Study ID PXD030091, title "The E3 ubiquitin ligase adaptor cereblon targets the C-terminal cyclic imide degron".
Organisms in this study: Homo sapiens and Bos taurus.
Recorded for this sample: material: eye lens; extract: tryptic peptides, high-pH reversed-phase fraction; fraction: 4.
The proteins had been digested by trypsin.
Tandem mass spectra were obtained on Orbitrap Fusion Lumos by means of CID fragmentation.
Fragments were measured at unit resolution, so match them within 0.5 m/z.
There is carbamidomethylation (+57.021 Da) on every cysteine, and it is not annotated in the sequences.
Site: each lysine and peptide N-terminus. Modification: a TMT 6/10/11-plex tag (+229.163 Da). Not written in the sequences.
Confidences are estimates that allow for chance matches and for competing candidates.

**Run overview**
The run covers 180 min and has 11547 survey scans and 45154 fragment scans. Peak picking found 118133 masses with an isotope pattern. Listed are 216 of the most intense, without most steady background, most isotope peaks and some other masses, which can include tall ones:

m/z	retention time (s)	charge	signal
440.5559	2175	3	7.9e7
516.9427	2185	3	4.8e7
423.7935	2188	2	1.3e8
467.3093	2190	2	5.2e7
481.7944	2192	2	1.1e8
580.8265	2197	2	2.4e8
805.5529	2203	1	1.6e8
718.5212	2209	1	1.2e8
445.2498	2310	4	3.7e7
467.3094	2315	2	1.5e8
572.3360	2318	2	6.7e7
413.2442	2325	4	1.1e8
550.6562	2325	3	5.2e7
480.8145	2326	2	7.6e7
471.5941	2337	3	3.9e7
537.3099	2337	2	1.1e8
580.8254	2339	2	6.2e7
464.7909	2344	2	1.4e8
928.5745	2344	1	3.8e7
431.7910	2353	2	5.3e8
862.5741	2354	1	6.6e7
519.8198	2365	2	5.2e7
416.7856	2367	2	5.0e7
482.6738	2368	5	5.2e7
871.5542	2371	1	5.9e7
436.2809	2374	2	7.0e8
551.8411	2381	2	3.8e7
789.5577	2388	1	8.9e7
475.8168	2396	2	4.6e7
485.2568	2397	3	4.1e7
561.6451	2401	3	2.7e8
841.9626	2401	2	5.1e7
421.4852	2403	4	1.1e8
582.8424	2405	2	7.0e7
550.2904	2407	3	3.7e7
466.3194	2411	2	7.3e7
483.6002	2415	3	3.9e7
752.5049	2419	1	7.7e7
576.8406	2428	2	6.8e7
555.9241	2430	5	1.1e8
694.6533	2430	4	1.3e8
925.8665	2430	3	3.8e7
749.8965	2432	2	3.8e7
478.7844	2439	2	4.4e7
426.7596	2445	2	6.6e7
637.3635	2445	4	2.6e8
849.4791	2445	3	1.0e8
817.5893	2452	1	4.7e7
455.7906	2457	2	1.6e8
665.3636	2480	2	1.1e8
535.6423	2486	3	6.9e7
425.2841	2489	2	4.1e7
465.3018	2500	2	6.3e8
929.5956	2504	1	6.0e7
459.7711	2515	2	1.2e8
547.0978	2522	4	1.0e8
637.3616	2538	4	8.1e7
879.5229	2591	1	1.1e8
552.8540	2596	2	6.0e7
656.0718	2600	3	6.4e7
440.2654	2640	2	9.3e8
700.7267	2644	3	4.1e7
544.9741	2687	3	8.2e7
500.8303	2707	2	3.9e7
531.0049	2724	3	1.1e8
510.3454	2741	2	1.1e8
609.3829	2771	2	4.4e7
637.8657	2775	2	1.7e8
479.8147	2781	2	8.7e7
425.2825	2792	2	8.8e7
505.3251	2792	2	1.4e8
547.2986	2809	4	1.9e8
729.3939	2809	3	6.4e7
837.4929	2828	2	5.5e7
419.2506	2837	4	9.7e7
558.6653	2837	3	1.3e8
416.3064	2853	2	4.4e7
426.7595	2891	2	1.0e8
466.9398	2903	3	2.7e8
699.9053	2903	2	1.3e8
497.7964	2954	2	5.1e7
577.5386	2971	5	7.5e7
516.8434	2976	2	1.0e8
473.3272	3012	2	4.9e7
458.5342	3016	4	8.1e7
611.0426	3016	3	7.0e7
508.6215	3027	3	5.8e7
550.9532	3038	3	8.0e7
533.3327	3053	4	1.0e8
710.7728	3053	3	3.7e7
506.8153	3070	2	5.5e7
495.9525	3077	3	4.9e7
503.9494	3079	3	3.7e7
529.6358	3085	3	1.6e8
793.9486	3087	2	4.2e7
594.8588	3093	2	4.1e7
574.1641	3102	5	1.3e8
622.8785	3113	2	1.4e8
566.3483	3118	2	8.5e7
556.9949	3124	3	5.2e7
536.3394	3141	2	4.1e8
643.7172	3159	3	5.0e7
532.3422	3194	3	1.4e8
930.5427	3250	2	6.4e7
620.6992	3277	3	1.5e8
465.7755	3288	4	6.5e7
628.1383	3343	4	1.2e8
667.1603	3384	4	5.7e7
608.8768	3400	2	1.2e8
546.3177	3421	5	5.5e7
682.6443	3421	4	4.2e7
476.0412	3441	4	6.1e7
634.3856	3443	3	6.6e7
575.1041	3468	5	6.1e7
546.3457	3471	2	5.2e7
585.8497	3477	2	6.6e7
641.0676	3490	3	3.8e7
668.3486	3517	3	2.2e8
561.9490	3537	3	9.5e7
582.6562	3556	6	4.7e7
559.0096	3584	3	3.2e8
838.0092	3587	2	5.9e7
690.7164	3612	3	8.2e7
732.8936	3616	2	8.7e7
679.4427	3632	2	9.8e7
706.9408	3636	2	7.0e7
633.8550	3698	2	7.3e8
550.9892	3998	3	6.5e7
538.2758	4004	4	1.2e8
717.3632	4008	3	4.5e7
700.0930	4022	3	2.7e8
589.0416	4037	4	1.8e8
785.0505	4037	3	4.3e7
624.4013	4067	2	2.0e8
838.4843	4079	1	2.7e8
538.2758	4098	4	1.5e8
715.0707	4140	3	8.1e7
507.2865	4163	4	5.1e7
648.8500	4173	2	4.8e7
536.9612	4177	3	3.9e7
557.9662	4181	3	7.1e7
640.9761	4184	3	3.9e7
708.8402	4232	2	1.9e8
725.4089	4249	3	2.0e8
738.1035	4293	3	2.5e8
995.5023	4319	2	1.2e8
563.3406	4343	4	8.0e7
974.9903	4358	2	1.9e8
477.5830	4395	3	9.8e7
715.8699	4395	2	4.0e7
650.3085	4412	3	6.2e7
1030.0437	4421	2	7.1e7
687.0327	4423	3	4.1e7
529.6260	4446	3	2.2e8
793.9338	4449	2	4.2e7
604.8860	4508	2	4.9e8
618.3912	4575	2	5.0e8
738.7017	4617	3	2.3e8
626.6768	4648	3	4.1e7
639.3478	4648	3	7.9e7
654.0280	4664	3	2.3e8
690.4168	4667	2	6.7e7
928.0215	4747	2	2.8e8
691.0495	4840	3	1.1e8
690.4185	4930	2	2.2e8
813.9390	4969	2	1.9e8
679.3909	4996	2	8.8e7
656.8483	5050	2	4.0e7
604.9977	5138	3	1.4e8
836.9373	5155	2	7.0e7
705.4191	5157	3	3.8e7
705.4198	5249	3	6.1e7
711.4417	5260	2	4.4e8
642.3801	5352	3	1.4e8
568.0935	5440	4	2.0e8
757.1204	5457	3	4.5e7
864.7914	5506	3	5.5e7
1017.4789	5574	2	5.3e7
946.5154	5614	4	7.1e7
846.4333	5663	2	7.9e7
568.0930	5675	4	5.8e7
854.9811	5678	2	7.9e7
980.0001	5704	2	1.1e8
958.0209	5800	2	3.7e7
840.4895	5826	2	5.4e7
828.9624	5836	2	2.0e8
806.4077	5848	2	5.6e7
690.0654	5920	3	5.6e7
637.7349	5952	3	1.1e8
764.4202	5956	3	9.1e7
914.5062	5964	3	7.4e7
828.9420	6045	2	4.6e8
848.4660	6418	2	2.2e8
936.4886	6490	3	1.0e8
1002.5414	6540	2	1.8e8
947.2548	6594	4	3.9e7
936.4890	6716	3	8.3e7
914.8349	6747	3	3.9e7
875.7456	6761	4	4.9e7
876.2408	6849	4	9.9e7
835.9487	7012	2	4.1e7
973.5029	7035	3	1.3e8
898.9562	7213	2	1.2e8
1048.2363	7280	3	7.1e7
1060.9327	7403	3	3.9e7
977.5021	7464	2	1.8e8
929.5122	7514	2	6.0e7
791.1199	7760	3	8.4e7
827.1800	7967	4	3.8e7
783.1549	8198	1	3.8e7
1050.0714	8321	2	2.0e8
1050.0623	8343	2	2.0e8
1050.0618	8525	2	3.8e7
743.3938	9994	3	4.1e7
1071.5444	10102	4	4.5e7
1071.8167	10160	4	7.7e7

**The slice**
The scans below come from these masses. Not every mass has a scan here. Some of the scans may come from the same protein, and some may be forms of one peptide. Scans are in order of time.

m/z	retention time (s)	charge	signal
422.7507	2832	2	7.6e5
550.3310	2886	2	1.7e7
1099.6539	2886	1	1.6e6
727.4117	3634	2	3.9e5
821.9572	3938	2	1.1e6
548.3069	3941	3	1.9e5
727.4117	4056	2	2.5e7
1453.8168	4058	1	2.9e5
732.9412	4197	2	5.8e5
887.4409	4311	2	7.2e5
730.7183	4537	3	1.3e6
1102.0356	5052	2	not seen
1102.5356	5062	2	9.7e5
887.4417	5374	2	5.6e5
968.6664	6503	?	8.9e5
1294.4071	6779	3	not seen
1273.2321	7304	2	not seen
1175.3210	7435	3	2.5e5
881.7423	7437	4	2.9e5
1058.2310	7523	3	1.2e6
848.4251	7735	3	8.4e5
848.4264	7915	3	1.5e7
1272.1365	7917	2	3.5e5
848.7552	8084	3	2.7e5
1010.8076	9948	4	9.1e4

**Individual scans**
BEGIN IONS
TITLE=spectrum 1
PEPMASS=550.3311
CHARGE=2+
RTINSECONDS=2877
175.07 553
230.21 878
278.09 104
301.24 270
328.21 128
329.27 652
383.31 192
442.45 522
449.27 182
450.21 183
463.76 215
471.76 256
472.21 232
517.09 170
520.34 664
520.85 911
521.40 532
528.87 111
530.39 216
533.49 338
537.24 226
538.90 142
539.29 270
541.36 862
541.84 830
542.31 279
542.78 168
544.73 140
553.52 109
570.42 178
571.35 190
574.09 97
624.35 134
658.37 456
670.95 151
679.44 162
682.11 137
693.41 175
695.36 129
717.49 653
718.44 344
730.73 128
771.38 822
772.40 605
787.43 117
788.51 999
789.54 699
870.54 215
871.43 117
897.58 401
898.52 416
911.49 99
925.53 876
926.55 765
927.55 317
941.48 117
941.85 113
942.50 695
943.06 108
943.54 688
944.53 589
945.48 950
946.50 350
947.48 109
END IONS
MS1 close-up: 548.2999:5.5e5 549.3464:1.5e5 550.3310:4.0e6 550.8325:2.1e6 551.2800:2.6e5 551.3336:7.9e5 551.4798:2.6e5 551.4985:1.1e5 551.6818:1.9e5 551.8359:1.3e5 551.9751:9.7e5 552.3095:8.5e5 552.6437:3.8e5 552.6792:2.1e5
Putative IDs: {"VLQFAHR": "almost certain, 99%"}
Assigned peaks: y1 = 175.07 | a1 = 301.24 | b1 = 329.27 | y3 = 383.31 | b2 = 442.45 | y4 = 530.39 | parent-H2O^2+ = 541.36 | b3 = 570.42 | y5 = 658.37 | b4 = 717.49 | b4 M+1 = 718.44 | y6 = 771.38 | b5 = 788.51 | b6 = 925.53

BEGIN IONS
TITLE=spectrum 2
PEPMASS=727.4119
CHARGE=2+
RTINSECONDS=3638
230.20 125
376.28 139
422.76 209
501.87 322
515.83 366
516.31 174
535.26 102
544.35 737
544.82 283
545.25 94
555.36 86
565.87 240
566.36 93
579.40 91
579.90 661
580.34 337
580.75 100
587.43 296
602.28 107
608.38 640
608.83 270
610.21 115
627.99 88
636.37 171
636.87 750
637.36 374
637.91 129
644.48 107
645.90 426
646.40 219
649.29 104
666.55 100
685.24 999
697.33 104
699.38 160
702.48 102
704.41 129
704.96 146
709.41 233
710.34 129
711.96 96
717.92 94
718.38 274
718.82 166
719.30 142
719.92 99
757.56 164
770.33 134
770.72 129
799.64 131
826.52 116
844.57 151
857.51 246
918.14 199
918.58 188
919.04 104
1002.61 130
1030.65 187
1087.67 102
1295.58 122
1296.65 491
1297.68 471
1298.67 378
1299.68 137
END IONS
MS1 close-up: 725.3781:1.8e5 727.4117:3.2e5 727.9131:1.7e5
Putative IDs: {"KGLSWGAGGY": "almost certain, 99%"}
Assigned peaks: b5^2+ = 515.83 | b6^2+ = 544.35 | b7^2+ = 579.90 | b1 = 587.43 | b8^2+ = 608.38 | y6 = 610.21 | b9^2+ = 636.87 | b2 = 644.48 | y7 = 697.33 | parent-H2O^2+ = 718.38 | b3 = 757.56 | b4-H2O = 826.52 | b4 = 844.57 | b5 = 1030.65 | b6 = 1087.67

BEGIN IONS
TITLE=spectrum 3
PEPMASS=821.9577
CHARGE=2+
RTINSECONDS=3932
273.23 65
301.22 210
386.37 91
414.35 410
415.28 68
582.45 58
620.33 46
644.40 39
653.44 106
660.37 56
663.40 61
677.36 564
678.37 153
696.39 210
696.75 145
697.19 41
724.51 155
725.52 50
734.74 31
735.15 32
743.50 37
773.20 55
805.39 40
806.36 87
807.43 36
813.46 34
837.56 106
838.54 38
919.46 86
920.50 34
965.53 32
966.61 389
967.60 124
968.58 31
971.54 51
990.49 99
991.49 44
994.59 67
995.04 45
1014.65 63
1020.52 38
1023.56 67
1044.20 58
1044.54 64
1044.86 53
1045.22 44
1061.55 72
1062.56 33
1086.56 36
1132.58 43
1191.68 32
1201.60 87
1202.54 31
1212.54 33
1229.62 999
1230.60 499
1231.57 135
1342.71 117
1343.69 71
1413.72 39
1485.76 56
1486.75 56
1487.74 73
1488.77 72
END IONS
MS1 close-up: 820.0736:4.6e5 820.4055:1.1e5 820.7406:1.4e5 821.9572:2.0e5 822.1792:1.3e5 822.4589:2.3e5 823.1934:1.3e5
Putative IDs: {"ALPAAAIEGPAYNR": "almost certain, 99%"}
Assigned peaks: a1 = 273.23 | b1 = 301.22 | a2 = 386.37 | b2 = 414.35 | b2 M+1 = 415.28 | b4 = 582.45 | y5 = 620.33 | b5 = 653.44 | y6-NH3 = 660.37 | y6 = 677.36 | y6 M+1 = 678.37 | a6 = 696.39 | b6 = 724.51 | b6 M+1 = 725.52 | y7 = 806.36 | y7 M+1 = 807.43 | b7 = 837.56 | b7 M+1 = 838.54 | y8 = 919.46 | y8 M+1 = 920.50 | b8 = 966.61 | b8 M+1 = 967.60 | y9 = 990.49 | y9 M+1 = 991.49 | b9 = 1023.56 | y10-NH3 = 1044.54 | y10 = 1061.55 | y10 M+1 = 1062.56 | y11 = 1132.58 | b11 = 1191.68 | y12-NH3 = 1212.54 | y12 = 1229.62 | y12 M+1 = 1230.60 | y13 = 1342.71 | y13 M+1 = 1343.69

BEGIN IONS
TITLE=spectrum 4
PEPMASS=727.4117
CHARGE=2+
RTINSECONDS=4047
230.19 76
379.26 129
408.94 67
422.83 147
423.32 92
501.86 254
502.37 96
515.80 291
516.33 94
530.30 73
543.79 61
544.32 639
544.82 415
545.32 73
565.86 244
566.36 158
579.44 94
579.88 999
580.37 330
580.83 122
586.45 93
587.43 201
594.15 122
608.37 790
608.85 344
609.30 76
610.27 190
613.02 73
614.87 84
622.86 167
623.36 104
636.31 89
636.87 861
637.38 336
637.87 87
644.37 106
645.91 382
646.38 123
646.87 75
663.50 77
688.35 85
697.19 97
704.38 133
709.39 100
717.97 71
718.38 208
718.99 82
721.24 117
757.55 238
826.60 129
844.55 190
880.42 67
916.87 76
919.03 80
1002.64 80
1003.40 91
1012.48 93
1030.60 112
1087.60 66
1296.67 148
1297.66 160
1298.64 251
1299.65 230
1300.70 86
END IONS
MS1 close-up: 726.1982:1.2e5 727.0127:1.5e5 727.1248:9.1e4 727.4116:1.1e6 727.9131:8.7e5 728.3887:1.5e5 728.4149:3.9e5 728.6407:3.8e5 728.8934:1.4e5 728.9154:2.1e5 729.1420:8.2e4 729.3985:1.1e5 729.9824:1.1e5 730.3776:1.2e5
Same precursor as scan 2, but 7 min later. Recurring here: scan 2's b5, b6, b6^2+, b7^2+, b8^2+, b9^2+, y6 and y7.
Putative IDs: {"KGLSWGAGGY": "almost certain, 99%"}
Assigned peaks: b6^2+ = 544.32 | b7^2+ = 579.88 | b1 = 587.43 | b8^2+ = 608.37 | y6 = 610.27 | b9^2+ = 636.87 | b2 = 644.37 | y7 = 697.19 | parent-H2O^2+ = 718.38 | b3 = 757.55 | b4-H2O = 826.60 | b4 = 844.55 | a5 = 1002.64 | b5 = 1030.60 | b6 = 1087.60

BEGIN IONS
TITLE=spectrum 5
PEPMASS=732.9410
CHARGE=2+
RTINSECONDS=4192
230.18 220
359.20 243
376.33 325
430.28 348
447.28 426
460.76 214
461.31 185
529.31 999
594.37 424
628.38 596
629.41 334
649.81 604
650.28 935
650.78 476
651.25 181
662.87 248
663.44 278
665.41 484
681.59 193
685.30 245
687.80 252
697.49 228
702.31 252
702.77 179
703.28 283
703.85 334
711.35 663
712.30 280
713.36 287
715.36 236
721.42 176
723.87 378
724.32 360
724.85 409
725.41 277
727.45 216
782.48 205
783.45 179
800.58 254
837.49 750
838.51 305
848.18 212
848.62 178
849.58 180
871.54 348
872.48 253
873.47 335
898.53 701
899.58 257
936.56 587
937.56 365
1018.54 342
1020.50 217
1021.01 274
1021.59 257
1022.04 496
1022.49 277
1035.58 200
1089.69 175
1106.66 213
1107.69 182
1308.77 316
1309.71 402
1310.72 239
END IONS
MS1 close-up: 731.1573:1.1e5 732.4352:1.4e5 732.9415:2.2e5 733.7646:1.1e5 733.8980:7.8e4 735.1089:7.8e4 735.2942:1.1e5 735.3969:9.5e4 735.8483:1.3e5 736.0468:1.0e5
Putative IDs: {"EAVVTAAFAK": "almost certain, 99%"}
Assigned peaks: b1 = 359.20 | y1 = 376.33 | b2 = 430.28 | y2 = 447.28 | b3 = 529.31 | y3 = 594.37 | b4 = 628.38 | y4 = 665.41 | parent-H2O^2+ = 723.87 | b6-H2O = 782.48 | b6 = 800.58 | y6 = 837.49 | y6 M+1 = 838.51 | b7 = 871.54 | y7 = 936.56 | y7 M+1 = 937.56 | b8 = 1018.54 | y8 = 1035.58 | b9 or y9-NH3 = 1089.69 | y9 = 1106.66 | y9 M+1 = 1107.69

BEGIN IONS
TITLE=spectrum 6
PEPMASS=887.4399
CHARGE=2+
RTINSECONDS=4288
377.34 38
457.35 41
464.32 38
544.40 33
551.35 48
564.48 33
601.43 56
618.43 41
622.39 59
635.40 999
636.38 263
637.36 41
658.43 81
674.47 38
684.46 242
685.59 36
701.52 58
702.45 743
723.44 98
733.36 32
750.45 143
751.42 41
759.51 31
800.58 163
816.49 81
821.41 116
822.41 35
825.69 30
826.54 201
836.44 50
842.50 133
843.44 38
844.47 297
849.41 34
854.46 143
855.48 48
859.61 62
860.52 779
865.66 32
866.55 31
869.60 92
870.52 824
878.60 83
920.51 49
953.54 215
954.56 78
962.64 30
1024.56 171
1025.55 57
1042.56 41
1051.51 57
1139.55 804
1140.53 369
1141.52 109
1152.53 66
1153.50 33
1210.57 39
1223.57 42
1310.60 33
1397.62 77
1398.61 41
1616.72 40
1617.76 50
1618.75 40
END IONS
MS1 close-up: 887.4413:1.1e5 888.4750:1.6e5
Putative IDs: {"FSSATMVAN[+0.9840]AFQGGR": "almost certain, 99%"}
Assigned peaks: b1 = 377.34 | b2 = 464.32 | b3 = 551.35 | y6-NH3 = 618.43 | b4 = 622.39 | y6 = 635.40 | y6 M+1 = 636.38 | b5 = 723.44 | y7-NH3 = 733.36 | y7 = 750.45 | y7 M+1 = 751.42 | y8 = 821.41 | y8 M+1 = 822.41 | a6 = 826.54 | b6-H2O = 836.44 | b6 = 854.46 | b6 M+1 = 855.48 | parent-H2O^2+ = 878.60 | y9 = 920.51 | b7 = 953.54 | b7 M+1 = 954.56 | b8 = 1024.56 | b8 M+1 = 1025.55 | y10 = 1051.51 | b9 = 1139.55 | b9 M+1 = 1140.53 | y11 = 1152.53 | y11 M+1 = 1153.50 | b10 = 1210.57 | y12 = 1223.57 | y13 = 1310.60 | y14 = 1397.62 | y14 M+1 = 1398.61

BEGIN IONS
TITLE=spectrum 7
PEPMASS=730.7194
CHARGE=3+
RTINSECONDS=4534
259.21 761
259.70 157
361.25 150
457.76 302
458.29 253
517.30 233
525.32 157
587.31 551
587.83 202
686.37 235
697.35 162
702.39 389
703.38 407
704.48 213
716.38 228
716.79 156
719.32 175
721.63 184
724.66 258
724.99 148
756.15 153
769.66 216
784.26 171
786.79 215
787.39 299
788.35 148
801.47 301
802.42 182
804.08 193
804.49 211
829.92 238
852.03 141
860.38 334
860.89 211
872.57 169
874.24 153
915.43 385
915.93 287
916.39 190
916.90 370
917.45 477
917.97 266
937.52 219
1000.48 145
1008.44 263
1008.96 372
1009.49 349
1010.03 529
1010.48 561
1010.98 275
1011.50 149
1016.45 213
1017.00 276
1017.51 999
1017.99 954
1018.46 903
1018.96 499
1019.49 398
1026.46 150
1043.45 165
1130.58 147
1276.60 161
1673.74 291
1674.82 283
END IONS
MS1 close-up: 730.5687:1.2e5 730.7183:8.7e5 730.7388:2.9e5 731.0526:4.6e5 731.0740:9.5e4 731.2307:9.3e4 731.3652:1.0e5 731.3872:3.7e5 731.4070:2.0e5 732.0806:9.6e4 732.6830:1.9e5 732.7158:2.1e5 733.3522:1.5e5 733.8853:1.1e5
Putative IDs: {"QLSSGVSEIQQTADRWR": "almost certain, 99%"}
Assigned peaks: y3^2+ = 259.21 | y2 = 361.25 | y3 = 517.30 | y9^2+ = 587.31 | y5-NH3 or y11-H2O^2+ = 686.37 | b5 = 702.39 | y5 = 703.38 | y5 M+1 = 704.48 | parent-H2O^3+ = 724.99 | y6-NH3 = 787.39 | y6-NH3 M+1 = 788.35 | b6 = 801.47 | b6 M+1 = 802.42 | y6 = 804.49 | y15^2+ = 860.38 | b15^2+ = 915.43 | y16^2+ = 917.45 | b8-NH3 or b16-NH3^2+ = 1000.48 | b16^2+ = 1008.96 | b8 = 1017.51 | b9 = 1130.58 | b14 = 1673.74 | b14 M+1 = 1674.82

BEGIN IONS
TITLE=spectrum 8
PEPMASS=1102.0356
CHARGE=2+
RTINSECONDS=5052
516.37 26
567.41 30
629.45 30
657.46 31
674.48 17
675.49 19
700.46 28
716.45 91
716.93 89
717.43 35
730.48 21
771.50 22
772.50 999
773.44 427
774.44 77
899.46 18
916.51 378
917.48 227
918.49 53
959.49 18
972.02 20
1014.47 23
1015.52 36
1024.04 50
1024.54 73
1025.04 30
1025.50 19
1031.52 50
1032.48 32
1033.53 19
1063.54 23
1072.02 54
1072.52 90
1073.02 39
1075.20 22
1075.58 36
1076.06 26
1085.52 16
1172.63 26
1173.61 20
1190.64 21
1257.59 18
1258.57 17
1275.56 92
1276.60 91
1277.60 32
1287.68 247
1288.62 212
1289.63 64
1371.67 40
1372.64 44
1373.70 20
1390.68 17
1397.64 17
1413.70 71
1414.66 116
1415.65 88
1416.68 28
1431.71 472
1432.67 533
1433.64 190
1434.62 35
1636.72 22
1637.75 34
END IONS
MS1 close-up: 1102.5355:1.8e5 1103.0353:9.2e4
Putative IDs: {"GPSWDPFRDWYPAHSR": "highly likely, 90%"}
Assigned peaks: y8^2+ = 516.37 | y5 = 567.41 | a4 = 629.45 | b4 = 657.46 | y11^2+ = 716.45 | y6 = 730.48 | b5 = 772.50 | b5 M+1 = 773.44 | y7-NH3 = 899.46 | y7 = 916.51 | y7 M+1 = 917.48 | y8-NH3 = 1014.47 | y8 = 1031.52 | y8 M+1 = 1032.48 | b8 = 1172.63 | b8 M+1 = 1173.61 | b9 = 1287.68 | b9 M+1 = 1288.62 | y11-H2O = 1413.70 | y11-NH3 = 1414.66 | y11-NH3 M+1 = 1415.65 | y11 = 1431.71 | b11 = 1636.72

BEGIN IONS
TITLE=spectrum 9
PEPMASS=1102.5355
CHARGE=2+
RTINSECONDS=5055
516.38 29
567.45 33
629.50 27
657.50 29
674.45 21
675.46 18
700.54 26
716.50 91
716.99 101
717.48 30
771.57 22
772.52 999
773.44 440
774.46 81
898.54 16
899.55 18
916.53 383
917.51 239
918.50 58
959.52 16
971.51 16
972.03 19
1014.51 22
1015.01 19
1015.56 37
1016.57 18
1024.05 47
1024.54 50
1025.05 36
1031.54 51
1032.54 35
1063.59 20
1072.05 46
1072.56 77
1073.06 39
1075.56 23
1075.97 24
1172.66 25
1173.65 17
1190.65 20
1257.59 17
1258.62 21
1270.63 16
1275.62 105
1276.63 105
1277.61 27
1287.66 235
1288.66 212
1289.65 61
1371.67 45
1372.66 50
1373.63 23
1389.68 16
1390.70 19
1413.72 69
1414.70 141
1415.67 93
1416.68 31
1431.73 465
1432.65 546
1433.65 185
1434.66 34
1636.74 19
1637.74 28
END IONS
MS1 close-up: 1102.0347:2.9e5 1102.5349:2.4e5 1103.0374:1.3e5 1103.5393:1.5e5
Putative IDs: {"GPSWDPFRDWYPAHSR via the M+1 peak": "almost certain, 99%"}
Assigned peaks: y8^2+ = 516.38 | y5 = 567.45 | a4 = 629.50 | b4 = 657.50 | y11^2+ = 716.50 | b5 = 772.52 | b5 M+1 = 773.44 | y7-H2O = 898.54 | y7 = 916.53 | y7 M+1 = 917.51 | y8-NH3 = 1014.51 | y8 = 1031.54 | y8 M+1 = 1032.54 | b8 = 1172.66 | b8 M+1 = 1173.65 | b9-NH3 = 1270.63 | b9 = 1287.66 | b9 M+1 = 1288.66 | y11-H2O = 1413.72 | y11-NH3 = 1414.70 | y11-NH3 M+1 = 1415.67 | y11 = 1431.73 | b11 = 1636.74

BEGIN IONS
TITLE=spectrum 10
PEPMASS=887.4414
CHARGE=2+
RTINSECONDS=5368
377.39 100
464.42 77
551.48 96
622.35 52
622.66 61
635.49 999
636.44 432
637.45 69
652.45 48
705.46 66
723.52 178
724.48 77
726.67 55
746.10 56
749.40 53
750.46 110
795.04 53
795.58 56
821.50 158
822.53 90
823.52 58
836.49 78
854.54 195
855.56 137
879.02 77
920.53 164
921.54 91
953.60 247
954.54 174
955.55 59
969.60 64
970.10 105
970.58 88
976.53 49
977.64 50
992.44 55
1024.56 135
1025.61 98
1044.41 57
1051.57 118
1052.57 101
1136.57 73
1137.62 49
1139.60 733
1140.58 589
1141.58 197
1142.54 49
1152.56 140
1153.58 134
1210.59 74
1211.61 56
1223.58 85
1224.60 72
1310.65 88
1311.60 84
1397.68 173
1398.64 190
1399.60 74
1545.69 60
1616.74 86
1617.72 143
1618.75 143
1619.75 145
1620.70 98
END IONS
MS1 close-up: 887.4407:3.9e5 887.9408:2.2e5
The same precursor as scan 6, but 18 min later. The peaks in common include that scan's y7, y8, y9, y10, y11, y12, y13 and y14.
Putative IDs: {"FSSATMVAN[+0.9840]AFQGGR": "almost certain, 99%"}
Assigned peaks: b1 = 377.39 | b2 = 464.42 | b3 = 551.48 | b4 = 622.35 | y6 = 635.49 | y6 M+1 = 636.44 | b5-H2O = 705.46 | b5 = 723.52 | b5 M+1 = 724.48 | y7 = 750.46 | y8 = 821.50 | y8 M+1 = 822.53 | b6-H2O = 836.49 | b6 = 854.54 | b6 M+1 = 855.56 | y9 = 920.53 | y9 M+1 = 921.54 | b7 = 953.60 | b7 M+1 = 954.54 | b8 = 1024.56 | b8 M+1 = 1025.61 | y10 = 1051.57 | y10 M+1 = 1052.57 | b9 = 1139.60 | b9 M+1 = 1140.58 | y11 = 1152.56 | b10 = 1210.59 | b10 M+1 = 1211.61 | y12 = 1223.58 | y12 M+1 = 1224.60 | y13 = 1310.65 | y13 M+1 = 1311.60 | y14 = 1397.68

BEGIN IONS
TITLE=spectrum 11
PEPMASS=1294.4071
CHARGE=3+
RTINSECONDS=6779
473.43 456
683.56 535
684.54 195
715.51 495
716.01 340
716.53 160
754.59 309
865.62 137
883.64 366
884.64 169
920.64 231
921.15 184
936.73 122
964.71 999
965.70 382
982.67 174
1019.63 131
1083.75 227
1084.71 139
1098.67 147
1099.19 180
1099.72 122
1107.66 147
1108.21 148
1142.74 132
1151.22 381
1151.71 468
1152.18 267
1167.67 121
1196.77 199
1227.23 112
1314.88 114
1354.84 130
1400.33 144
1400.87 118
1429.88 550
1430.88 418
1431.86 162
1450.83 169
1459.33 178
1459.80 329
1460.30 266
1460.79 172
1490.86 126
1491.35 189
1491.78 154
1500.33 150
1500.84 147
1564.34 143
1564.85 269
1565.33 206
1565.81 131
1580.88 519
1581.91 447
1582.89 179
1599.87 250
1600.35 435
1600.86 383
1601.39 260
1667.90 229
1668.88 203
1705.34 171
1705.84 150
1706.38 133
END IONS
Putative IDs: {"KYTLPPGVDPTLVSSSLSPEGTLTVEAPLPK": "highly likely, 90%"}
Assigned peaks: y2 = 473.43 | y4 = 683.56 | y4 M+1 = 684.54 | b9^2+ = 715.51 | y5 = 754.59 | y6-H2O = 865.62 | y6 = 883.64 | y6 M+1 = 884.64 | b13^2+ = 920.64 | a4 = 936.73 | b4 = 964.71 | b4 M+1 = 965.70 | y7 = 982.67 | y8 = 1083.75 | y8 M+1 = 1084.71 | b17-H2O^2+ = 1098.67 | b17^2+ = 1107.66 | b18^2+ = 1151.22 | y9 = 1196.77 | b8 = 1314.88 | y11 = 1354.84 | b9 = 1429.88 | b9 M+1 = 1430.88 | y27^2+ = 1459.80 | b25^2+ = 1500.33 | b26^2+ = 1564.85 | y13 = 1580.88 | y13 M+1 = 1581.91 | b27^2+ = 1600.35 | y14 = 1667.90 | y14 M+1 = 1668.88 | b29^2+ = 1705.34

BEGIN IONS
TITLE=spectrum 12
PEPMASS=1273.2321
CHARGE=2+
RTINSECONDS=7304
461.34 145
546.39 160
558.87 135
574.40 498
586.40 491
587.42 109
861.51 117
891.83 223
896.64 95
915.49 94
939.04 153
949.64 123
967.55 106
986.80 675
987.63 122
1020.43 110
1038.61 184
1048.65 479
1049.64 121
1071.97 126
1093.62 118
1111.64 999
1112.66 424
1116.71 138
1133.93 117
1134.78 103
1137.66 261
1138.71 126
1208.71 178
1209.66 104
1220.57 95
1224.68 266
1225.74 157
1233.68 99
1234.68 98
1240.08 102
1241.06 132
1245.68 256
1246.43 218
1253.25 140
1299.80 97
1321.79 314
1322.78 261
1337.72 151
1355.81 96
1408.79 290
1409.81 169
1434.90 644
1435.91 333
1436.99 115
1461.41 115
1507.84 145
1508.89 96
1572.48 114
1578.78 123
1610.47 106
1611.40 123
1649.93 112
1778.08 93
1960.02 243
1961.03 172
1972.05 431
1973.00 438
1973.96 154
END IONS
Putative IDs: {"SSGLPPGAAAVALLPVTLDTPVNR": "almost certain, 99%"}
Assigned peaks: b3 = 461.34 | a4 = 546.39 | b4 = 574.40 | y5 = 586.40 | y5 M+1 = 587.42 | b8 = 896.64 | y8 = 915.49 | b9-H2O = 949.64 | b9 = 967.55 | y20^2+ = 986.80 | b10 = 1038.61 | y10-H2O = 1093.62 | y10 = 1111.64 | y10 M+1 = 1112.66 | b11 = 1137.66 | b11 M+1 = 1138.71 | b12 = 1208.71 | b12 M+1 = 1209.66 | y11 = 1224.68 | y11 M+1 = 1225.74 | b13 = 1321.79 | b13 M+1 = 1322.78 | y12 = 1337.72 | y13 = 1408.79 | y13 M+1 = 1409.81 | b14 = 1434.90 | b14 M+1 = 1435.91 | y14 = 1507.84 | y14 M+1 = 1508.89 | y16 = 1649.93 | y18 = 1778.08 | b19 = 1960.02 | b19 M+1 = 1961.03 | y20 = 1972.05 | y20 M+1 = 1973.00

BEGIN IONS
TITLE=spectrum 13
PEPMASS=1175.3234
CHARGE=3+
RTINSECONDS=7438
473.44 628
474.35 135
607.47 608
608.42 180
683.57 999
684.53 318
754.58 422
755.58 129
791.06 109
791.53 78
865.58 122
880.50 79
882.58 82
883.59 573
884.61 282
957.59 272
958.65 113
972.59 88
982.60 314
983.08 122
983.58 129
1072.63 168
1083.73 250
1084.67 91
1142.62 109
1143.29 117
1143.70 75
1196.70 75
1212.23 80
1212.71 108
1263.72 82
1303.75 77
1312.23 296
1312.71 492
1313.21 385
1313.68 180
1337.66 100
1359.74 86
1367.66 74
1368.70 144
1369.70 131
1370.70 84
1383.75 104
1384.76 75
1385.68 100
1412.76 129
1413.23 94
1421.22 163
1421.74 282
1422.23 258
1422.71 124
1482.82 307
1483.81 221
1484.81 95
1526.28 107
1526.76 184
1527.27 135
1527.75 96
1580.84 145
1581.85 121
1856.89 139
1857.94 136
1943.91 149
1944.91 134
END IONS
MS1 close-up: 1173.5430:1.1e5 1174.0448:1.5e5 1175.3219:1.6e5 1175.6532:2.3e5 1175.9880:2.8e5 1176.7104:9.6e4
Against scan 11, this peptide measures about 357.25 Da lighter. Shared peaks include that scan's y2, y4, y5, y6, y7, y8, y9 and y13. Moved by the same mass, divided by the ion's charge: that scan's b4 to 607.47 (b3 here), b8 to 957.59 (b7 here), b9 to 1072.63 (b8 here), b18^2+ to 972.59 (b17^2+ here), b27^2+ to 1421.74 (b26^2+ here).
Putative IDs: {"YTLPPGVDPTLVSSSLSPEGTLTVEAPLPK": "almost certain, 99%"}
Assigned peaks: y2 = 473.44 | y2 M+1 = 474.35 | b3 = 607.47 | b3 M+1 = 608.42 | y4 = 683.57 | y4 M+1 = 684.53 | y5 = 754.58 | y5 M+1 = 755.58 | y13^2+ = 791.06 | y6-H2O = 865.58 | y6 = 883.59 | y6 M+1 = 884.61 | b7 = 957.59 | b7 M+1 = 958.65 | b17^2+ = 972.59 | y7 = 982.60 | b8 = 1072.63 | y8 = 1083.73 | y8 M+1 = 1084.67 | y9 = 1196.70 | b22-H2O^2+ = 1212.23 | b24-H2O^2+ = 1312.23 | b11 = 1383.75 | b11 M+1 = 1384.76 | b25^2+ = 1385.68 | b26^2+ = 1421.74 | b12 = 1482.82 | b28^2+ = 1526.76 | y13 = 1580.84 | y13 M+1 = 1581.85 | b16 = 1856.89 | b16 M+1 = 1857.94 | b17 = 1943.91 | b17 M+1 = 1944.91

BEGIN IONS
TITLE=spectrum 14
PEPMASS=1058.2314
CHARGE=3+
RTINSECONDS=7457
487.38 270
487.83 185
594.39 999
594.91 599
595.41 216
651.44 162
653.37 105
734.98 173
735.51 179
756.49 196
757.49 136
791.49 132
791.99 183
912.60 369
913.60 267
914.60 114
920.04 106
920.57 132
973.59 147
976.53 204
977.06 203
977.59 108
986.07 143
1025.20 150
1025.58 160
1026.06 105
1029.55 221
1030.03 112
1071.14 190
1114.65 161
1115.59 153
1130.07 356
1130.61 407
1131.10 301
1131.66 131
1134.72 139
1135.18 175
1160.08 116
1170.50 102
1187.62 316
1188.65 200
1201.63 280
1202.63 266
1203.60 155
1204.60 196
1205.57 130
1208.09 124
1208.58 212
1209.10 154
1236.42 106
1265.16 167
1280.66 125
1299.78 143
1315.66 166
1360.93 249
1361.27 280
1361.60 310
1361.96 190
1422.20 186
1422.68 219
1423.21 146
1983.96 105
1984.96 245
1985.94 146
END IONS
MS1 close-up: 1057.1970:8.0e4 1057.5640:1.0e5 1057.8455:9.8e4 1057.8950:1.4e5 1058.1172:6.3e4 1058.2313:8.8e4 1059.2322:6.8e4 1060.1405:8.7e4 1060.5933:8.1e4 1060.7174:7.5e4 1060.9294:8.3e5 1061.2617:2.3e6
Putative IDs: {"YRIPADVDPLTITSSLSSDGVLTVNGPR": "more likely than not, 65%", "none of these": "less likely, 35%"}
Assigned peaks: y7 = 756.49 | y9 = 912.60 | y9 M+1 = 913.60 | b17^2+ = 1030.03 | y11 or y22^2+ = 1114.65 | b19^2+ = 1130.61 | b20^2+ = 1160.08 | y12 = 1201.63 | y12 M+1 = 1202.63 | y24^2+ = 1208.09 | b21^2+ = 1209.10 | b25^2+ = 1422.68

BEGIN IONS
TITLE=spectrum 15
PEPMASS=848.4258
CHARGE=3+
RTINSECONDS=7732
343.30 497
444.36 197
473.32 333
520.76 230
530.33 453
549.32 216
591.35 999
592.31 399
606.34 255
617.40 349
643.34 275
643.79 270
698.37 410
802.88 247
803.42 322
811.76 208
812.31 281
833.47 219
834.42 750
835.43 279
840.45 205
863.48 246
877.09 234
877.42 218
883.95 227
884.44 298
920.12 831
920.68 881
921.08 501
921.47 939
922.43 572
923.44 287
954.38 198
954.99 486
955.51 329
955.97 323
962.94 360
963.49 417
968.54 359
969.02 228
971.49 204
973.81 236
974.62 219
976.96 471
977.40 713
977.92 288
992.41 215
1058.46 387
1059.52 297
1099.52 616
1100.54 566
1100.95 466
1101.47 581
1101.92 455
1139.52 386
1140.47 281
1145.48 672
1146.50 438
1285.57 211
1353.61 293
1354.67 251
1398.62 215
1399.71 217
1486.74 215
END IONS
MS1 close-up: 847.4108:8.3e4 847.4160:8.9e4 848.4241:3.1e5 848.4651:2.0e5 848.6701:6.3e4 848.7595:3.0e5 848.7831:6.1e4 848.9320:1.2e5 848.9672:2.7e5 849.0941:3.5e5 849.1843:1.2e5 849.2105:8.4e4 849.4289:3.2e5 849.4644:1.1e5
Putative IDs: {"LPEEWSQWLSHSGWPGYVR": "almost certain, 99%"}
Assigned peaks: b1 = 343.30 | y9-H2O^2+ = 520.76 | y5 = 591.35 | y5 M+1 = 592.31 | b8^2+ = 643.34 | b4 = 698.37 | b11-H2O^2+ = 802.88 | b11^2+ = 812.31 | y7 = 834.42 | y7 M+1 = 835.43 | b13^2+ = 883.95 | b5 = 884.44 | y8 = 921.47 | y8 M+1 = 922.43 | b6 = 971.49 | b14^2+ = 977.40 | y9 = 1058.46 | y9 M+1 = 1059.52 | b7 = 1099.52 | y18^2+ = 1101.47 | y10 = 1145.48 | y10 M+1 = 1146.50 | b8 = 1285.57 | b9 = 1398.62 | b9 M+1 = 1399.71

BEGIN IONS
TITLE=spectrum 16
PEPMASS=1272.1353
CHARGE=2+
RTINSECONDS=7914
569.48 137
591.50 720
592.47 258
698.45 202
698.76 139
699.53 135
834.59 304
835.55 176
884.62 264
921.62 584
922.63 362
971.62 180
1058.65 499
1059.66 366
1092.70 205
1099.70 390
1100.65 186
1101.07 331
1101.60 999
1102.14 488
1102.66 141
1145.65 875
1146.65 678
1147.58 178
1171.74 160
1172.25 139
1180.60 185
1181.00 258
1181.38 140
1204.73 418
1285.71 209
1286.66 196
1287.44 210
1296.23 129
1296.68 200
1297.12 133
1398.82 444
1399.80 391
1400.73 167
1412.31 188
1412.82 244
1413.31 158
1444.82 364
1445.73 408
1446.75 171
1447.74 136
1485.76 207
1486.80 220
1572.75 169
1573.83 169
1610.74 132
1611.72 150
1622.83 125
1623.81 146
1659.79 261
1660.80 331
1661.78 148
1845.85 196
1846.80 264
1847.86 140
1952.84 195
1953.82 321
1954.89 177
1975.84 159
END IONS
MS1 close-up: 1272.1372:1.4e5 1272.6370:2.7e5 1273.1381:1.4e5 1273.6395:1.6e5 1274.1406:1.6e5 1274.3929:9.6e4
The same neutral mass as scan 15, at another charge, but 3 min later. Recurring here: that scan's b8, b9, y5, y7, y8, y9, y10 and y18^2+.
Putative IDs: {"LPEEWSQWLSHSGWPGYVR": "almost certain, 99%"}
Assigned peaks: b3 = 569.48 | y5 = 591.50 | y5 M+1 = 592.47 | b4 = 698.45 | y7 = 834.59 | y7 M+1 = 835.55 | b5 = 884.62 | y8 = 921.62 | y8 M+1 = 922.63 | b6 = 971.62 | y9 = 1058.65 | y9 M+1 = 1059.66 | b7 = 1099.70 | b7 M+1 = 1100.65 | y18^2+ = 1101.07 | y10 = 1145.65 | y10 M+1 = 1146.65 | b8 = 1285.71 | b8 M+1 = 1286.66 | b9 = 1398.82 | b9 M+1 = 1399.80 | y12 = 1444.82 | y12 M+1 = 1445.73 | b10 = 1485.76 | b10 M+1 = 1486.80 | y13 = 1572.75 | y13 M+1 = 1573.83 | b11 = 1622.83 | b11 M+1 = 1623.81 | y14 = 1659.79 | y14 M+1 = 1660.80

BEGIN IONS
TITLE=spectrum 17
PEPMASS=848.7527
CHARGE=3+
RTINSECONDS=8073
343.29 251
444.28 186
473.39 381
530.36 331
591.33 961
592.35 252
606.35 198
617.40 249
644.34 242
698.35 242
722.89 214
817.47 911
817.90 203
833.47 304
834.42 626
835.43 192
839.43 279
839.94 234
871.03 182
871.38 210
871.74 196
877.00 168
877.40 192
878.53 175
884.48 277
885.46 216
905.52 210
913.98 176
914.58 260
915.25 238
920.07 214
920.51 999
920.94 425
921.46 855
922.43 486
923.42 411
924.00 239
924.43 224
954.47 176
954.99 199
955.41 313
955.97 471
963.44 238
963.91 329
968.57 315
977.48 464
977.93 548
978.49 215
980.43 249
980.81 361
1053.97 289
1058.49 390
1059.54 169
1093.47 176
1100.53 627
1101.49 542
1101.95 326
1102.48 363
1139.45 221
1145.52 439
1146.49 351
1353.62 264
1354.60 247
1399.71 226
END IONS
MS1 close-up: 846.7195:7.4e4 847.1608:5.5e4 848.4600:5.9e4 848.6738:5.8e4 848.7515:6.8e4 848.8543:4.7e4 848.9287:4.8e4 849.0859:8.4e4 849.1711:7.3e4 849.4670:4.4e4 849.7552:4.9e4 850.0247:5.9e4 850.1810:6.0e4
Against scan 16, the neutral mass is about 0.98 Da heavier. Shared peaks include that scan's b4, b5, y5, y7, y8, y9 and y10.
Putative IDs: {"LPEEWSQ[+0.9840]WLSHSGWPGYVR": "more likely than not, 70%", "none of these": "less likely, 30%"}
Assigned peaks: b1 = 343.29 | y5 = 591.33 | y5 M+1 = 592.35 | b4 = 698.35 | y12^2+ = 722.89 | y7 = 834.42 | y7 M+1 = 835.43 | b5 = 884.48 | y8 = 921.46 | y8 M+1 = 922.43 | y15^2+ = 924.00 | b14-H2O^2+ = 968.57 | b14^2+ = 977.93 | y9 = 1058.49 | y9 M+1 = 1059.54 | b7 = 1100.53 | y18^2+ = 1101.95 | y10 = 1145.52 | y10 M+1 = 1146.49 | b9 = 1399.71

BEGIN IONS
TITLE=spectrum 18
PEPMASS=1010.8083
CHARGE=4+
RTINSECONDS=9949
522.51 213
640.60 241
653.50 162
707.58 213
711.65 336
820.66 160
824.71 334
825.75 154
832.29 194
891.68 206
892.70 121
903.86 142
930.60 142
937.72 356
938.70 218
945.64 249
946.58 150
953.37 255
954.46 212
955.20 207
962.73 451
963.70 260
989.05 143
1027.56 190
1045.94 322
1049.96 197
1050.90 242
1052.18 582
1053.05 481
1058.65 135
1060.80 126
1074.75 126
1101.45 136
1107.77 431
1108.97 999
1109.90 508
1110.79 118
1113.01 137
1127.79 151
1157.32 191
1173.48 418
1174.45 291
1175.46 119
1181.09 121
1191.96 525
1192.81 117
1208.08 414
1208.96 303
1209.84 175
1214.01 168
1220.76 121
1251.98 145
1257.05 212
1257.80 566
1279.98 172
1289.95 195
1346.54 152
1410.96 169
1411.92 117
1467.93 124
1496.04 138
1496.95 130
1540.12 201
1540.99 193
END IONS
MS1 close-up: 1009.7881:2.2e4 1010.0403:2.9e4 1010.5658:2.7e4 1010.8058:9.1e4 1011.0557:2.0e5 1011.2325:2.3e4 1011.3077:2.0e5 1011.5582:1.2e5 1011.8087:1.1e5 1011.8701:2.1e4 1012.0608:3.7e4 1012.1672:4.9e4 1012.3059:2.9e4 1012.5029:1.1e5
Putative IDs: {"SGVAYIAAPSGSAADKVVIEACDELGIILAHTNLR": "highly likely, 90%"}
Assigned peaks: y5 = 640.60 | b5 = 707.58 | y6 = 711.65 | b6 = 820.66 | y7 = 824.71 | y7 M+1 = 825.75 | y20^3+ = 832.29 | b7 = 891.68 | b7 M+1 = 892.70 | y8 = 937.72 | y8 M+1 = 938.70 | b16^2+ = 953.37 | b8 = 962.73 | b8 M+1 = 963.70 | y9 = 1050.90 | b18^2+ = 1052.18 | y10 = 1107.77 | b19^2+ = 1108.97 | b20^2+ = 1173.48 | b32^3+ = 1214.01 | y11 = 1220.76 | b22-H2O^2+ = 1279.98 | b23^2+ = 1346.54 | b26^2+ = 1496.04 | y27^2+ = 1540.12

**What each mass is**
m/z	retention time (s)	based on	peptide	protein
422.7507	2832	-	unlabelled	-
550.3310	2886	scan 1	VLQFAHR	GRIFIN
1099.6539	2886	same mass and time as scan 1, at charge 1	VLQFAHR	GRIFIN
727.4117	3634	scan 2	KGLSWGAGGY	GRIFIN
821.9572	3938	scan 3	ALPAAAIEGPAYNR	HSPB1
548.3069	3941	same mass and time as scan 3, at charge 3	ALPAAAIEGPAYNR	HSPB1
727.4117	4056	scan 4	KGLSWGAGGY	GRIFIN
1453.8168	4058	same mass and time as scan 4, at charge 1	KGLSWGAGGY	GRIFIN
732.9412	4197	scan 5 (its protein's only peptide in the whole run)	EAVVTAAFAK	CAPS (rests on one peptide)
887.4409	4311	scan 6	FSSATMVAN[+0.9840]AFQGGR	GRIFIN
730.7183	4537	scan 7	QLSSGVSEIQQTADRWR	HSPB1
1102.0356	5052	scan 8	GPSWDPFRDWYPAHSR	HSPB1
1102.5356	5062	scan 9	GPSWDPFRDWYPAHSR via the M+1 peak	HSPB1
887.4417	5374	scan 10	FSSATMVAN[+0.9840]AFQGGR	GRIFIN
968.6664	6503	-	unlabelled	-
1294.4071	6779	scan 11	KYTLPPGVDPTLVSSSLSPEGTLTVEAPLPK	HSPB1
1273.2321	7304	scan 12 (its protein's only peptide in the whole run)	SSGLPPGAAAVALLPVTLDTPVNR	QDPR (rests on one peptide)
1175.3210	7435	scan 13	YTLPPGVDPTLVSSSLSPEGTLTVEAPLPK	HSPB1
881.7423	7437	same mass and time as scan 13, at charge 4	YTLPPGVDPTLVSSSLSPEGTLTVEAPLPK	HSPB1
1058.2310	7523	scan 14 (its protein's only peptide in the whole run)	YRIPADVDPLTITSSLSSDGVLTVNGPR (uncertain)	CRYAB, if the peptide is right (rests on one peptide)
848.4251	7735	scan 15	LPEEWSQWLSHSGWPGYVR	HSPB1
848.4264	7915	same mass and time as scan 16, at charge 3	LPEEWSQWLSHSGWPGYVR	HSPB1
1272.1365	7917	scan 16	LPEEWSQWLSHSGWPGYVR	HSPB1
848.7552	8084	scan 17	LPEEWSQ[+0.9840]WLSHSGWPGYVR (uncertain)	HSPB1, if the peptide is right
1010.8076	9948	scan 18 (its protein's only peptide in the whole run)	SGVAYIAAPSGSAADKVVIEACDELGIILAHTNLR	ATIC (rests on one peptide)

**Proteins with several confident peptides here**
- Scans 1, 2, 4, 6 and 10: 3 peptides of Galectin (GRIFIN, E1BEM8). These scans cover residues 51-65, 103-109 and 135-144 of its 144 residues.
- Scans 3, 7, 8, 9, 11, 13, 15 and 16: 6 peptides of Heat shock protein beta-1 (HSPB1, Q3T149). These scans cover residues 13-28, 39-71, 76-92 and 137-167 of its 201 residues. Scan 17 may belong here too.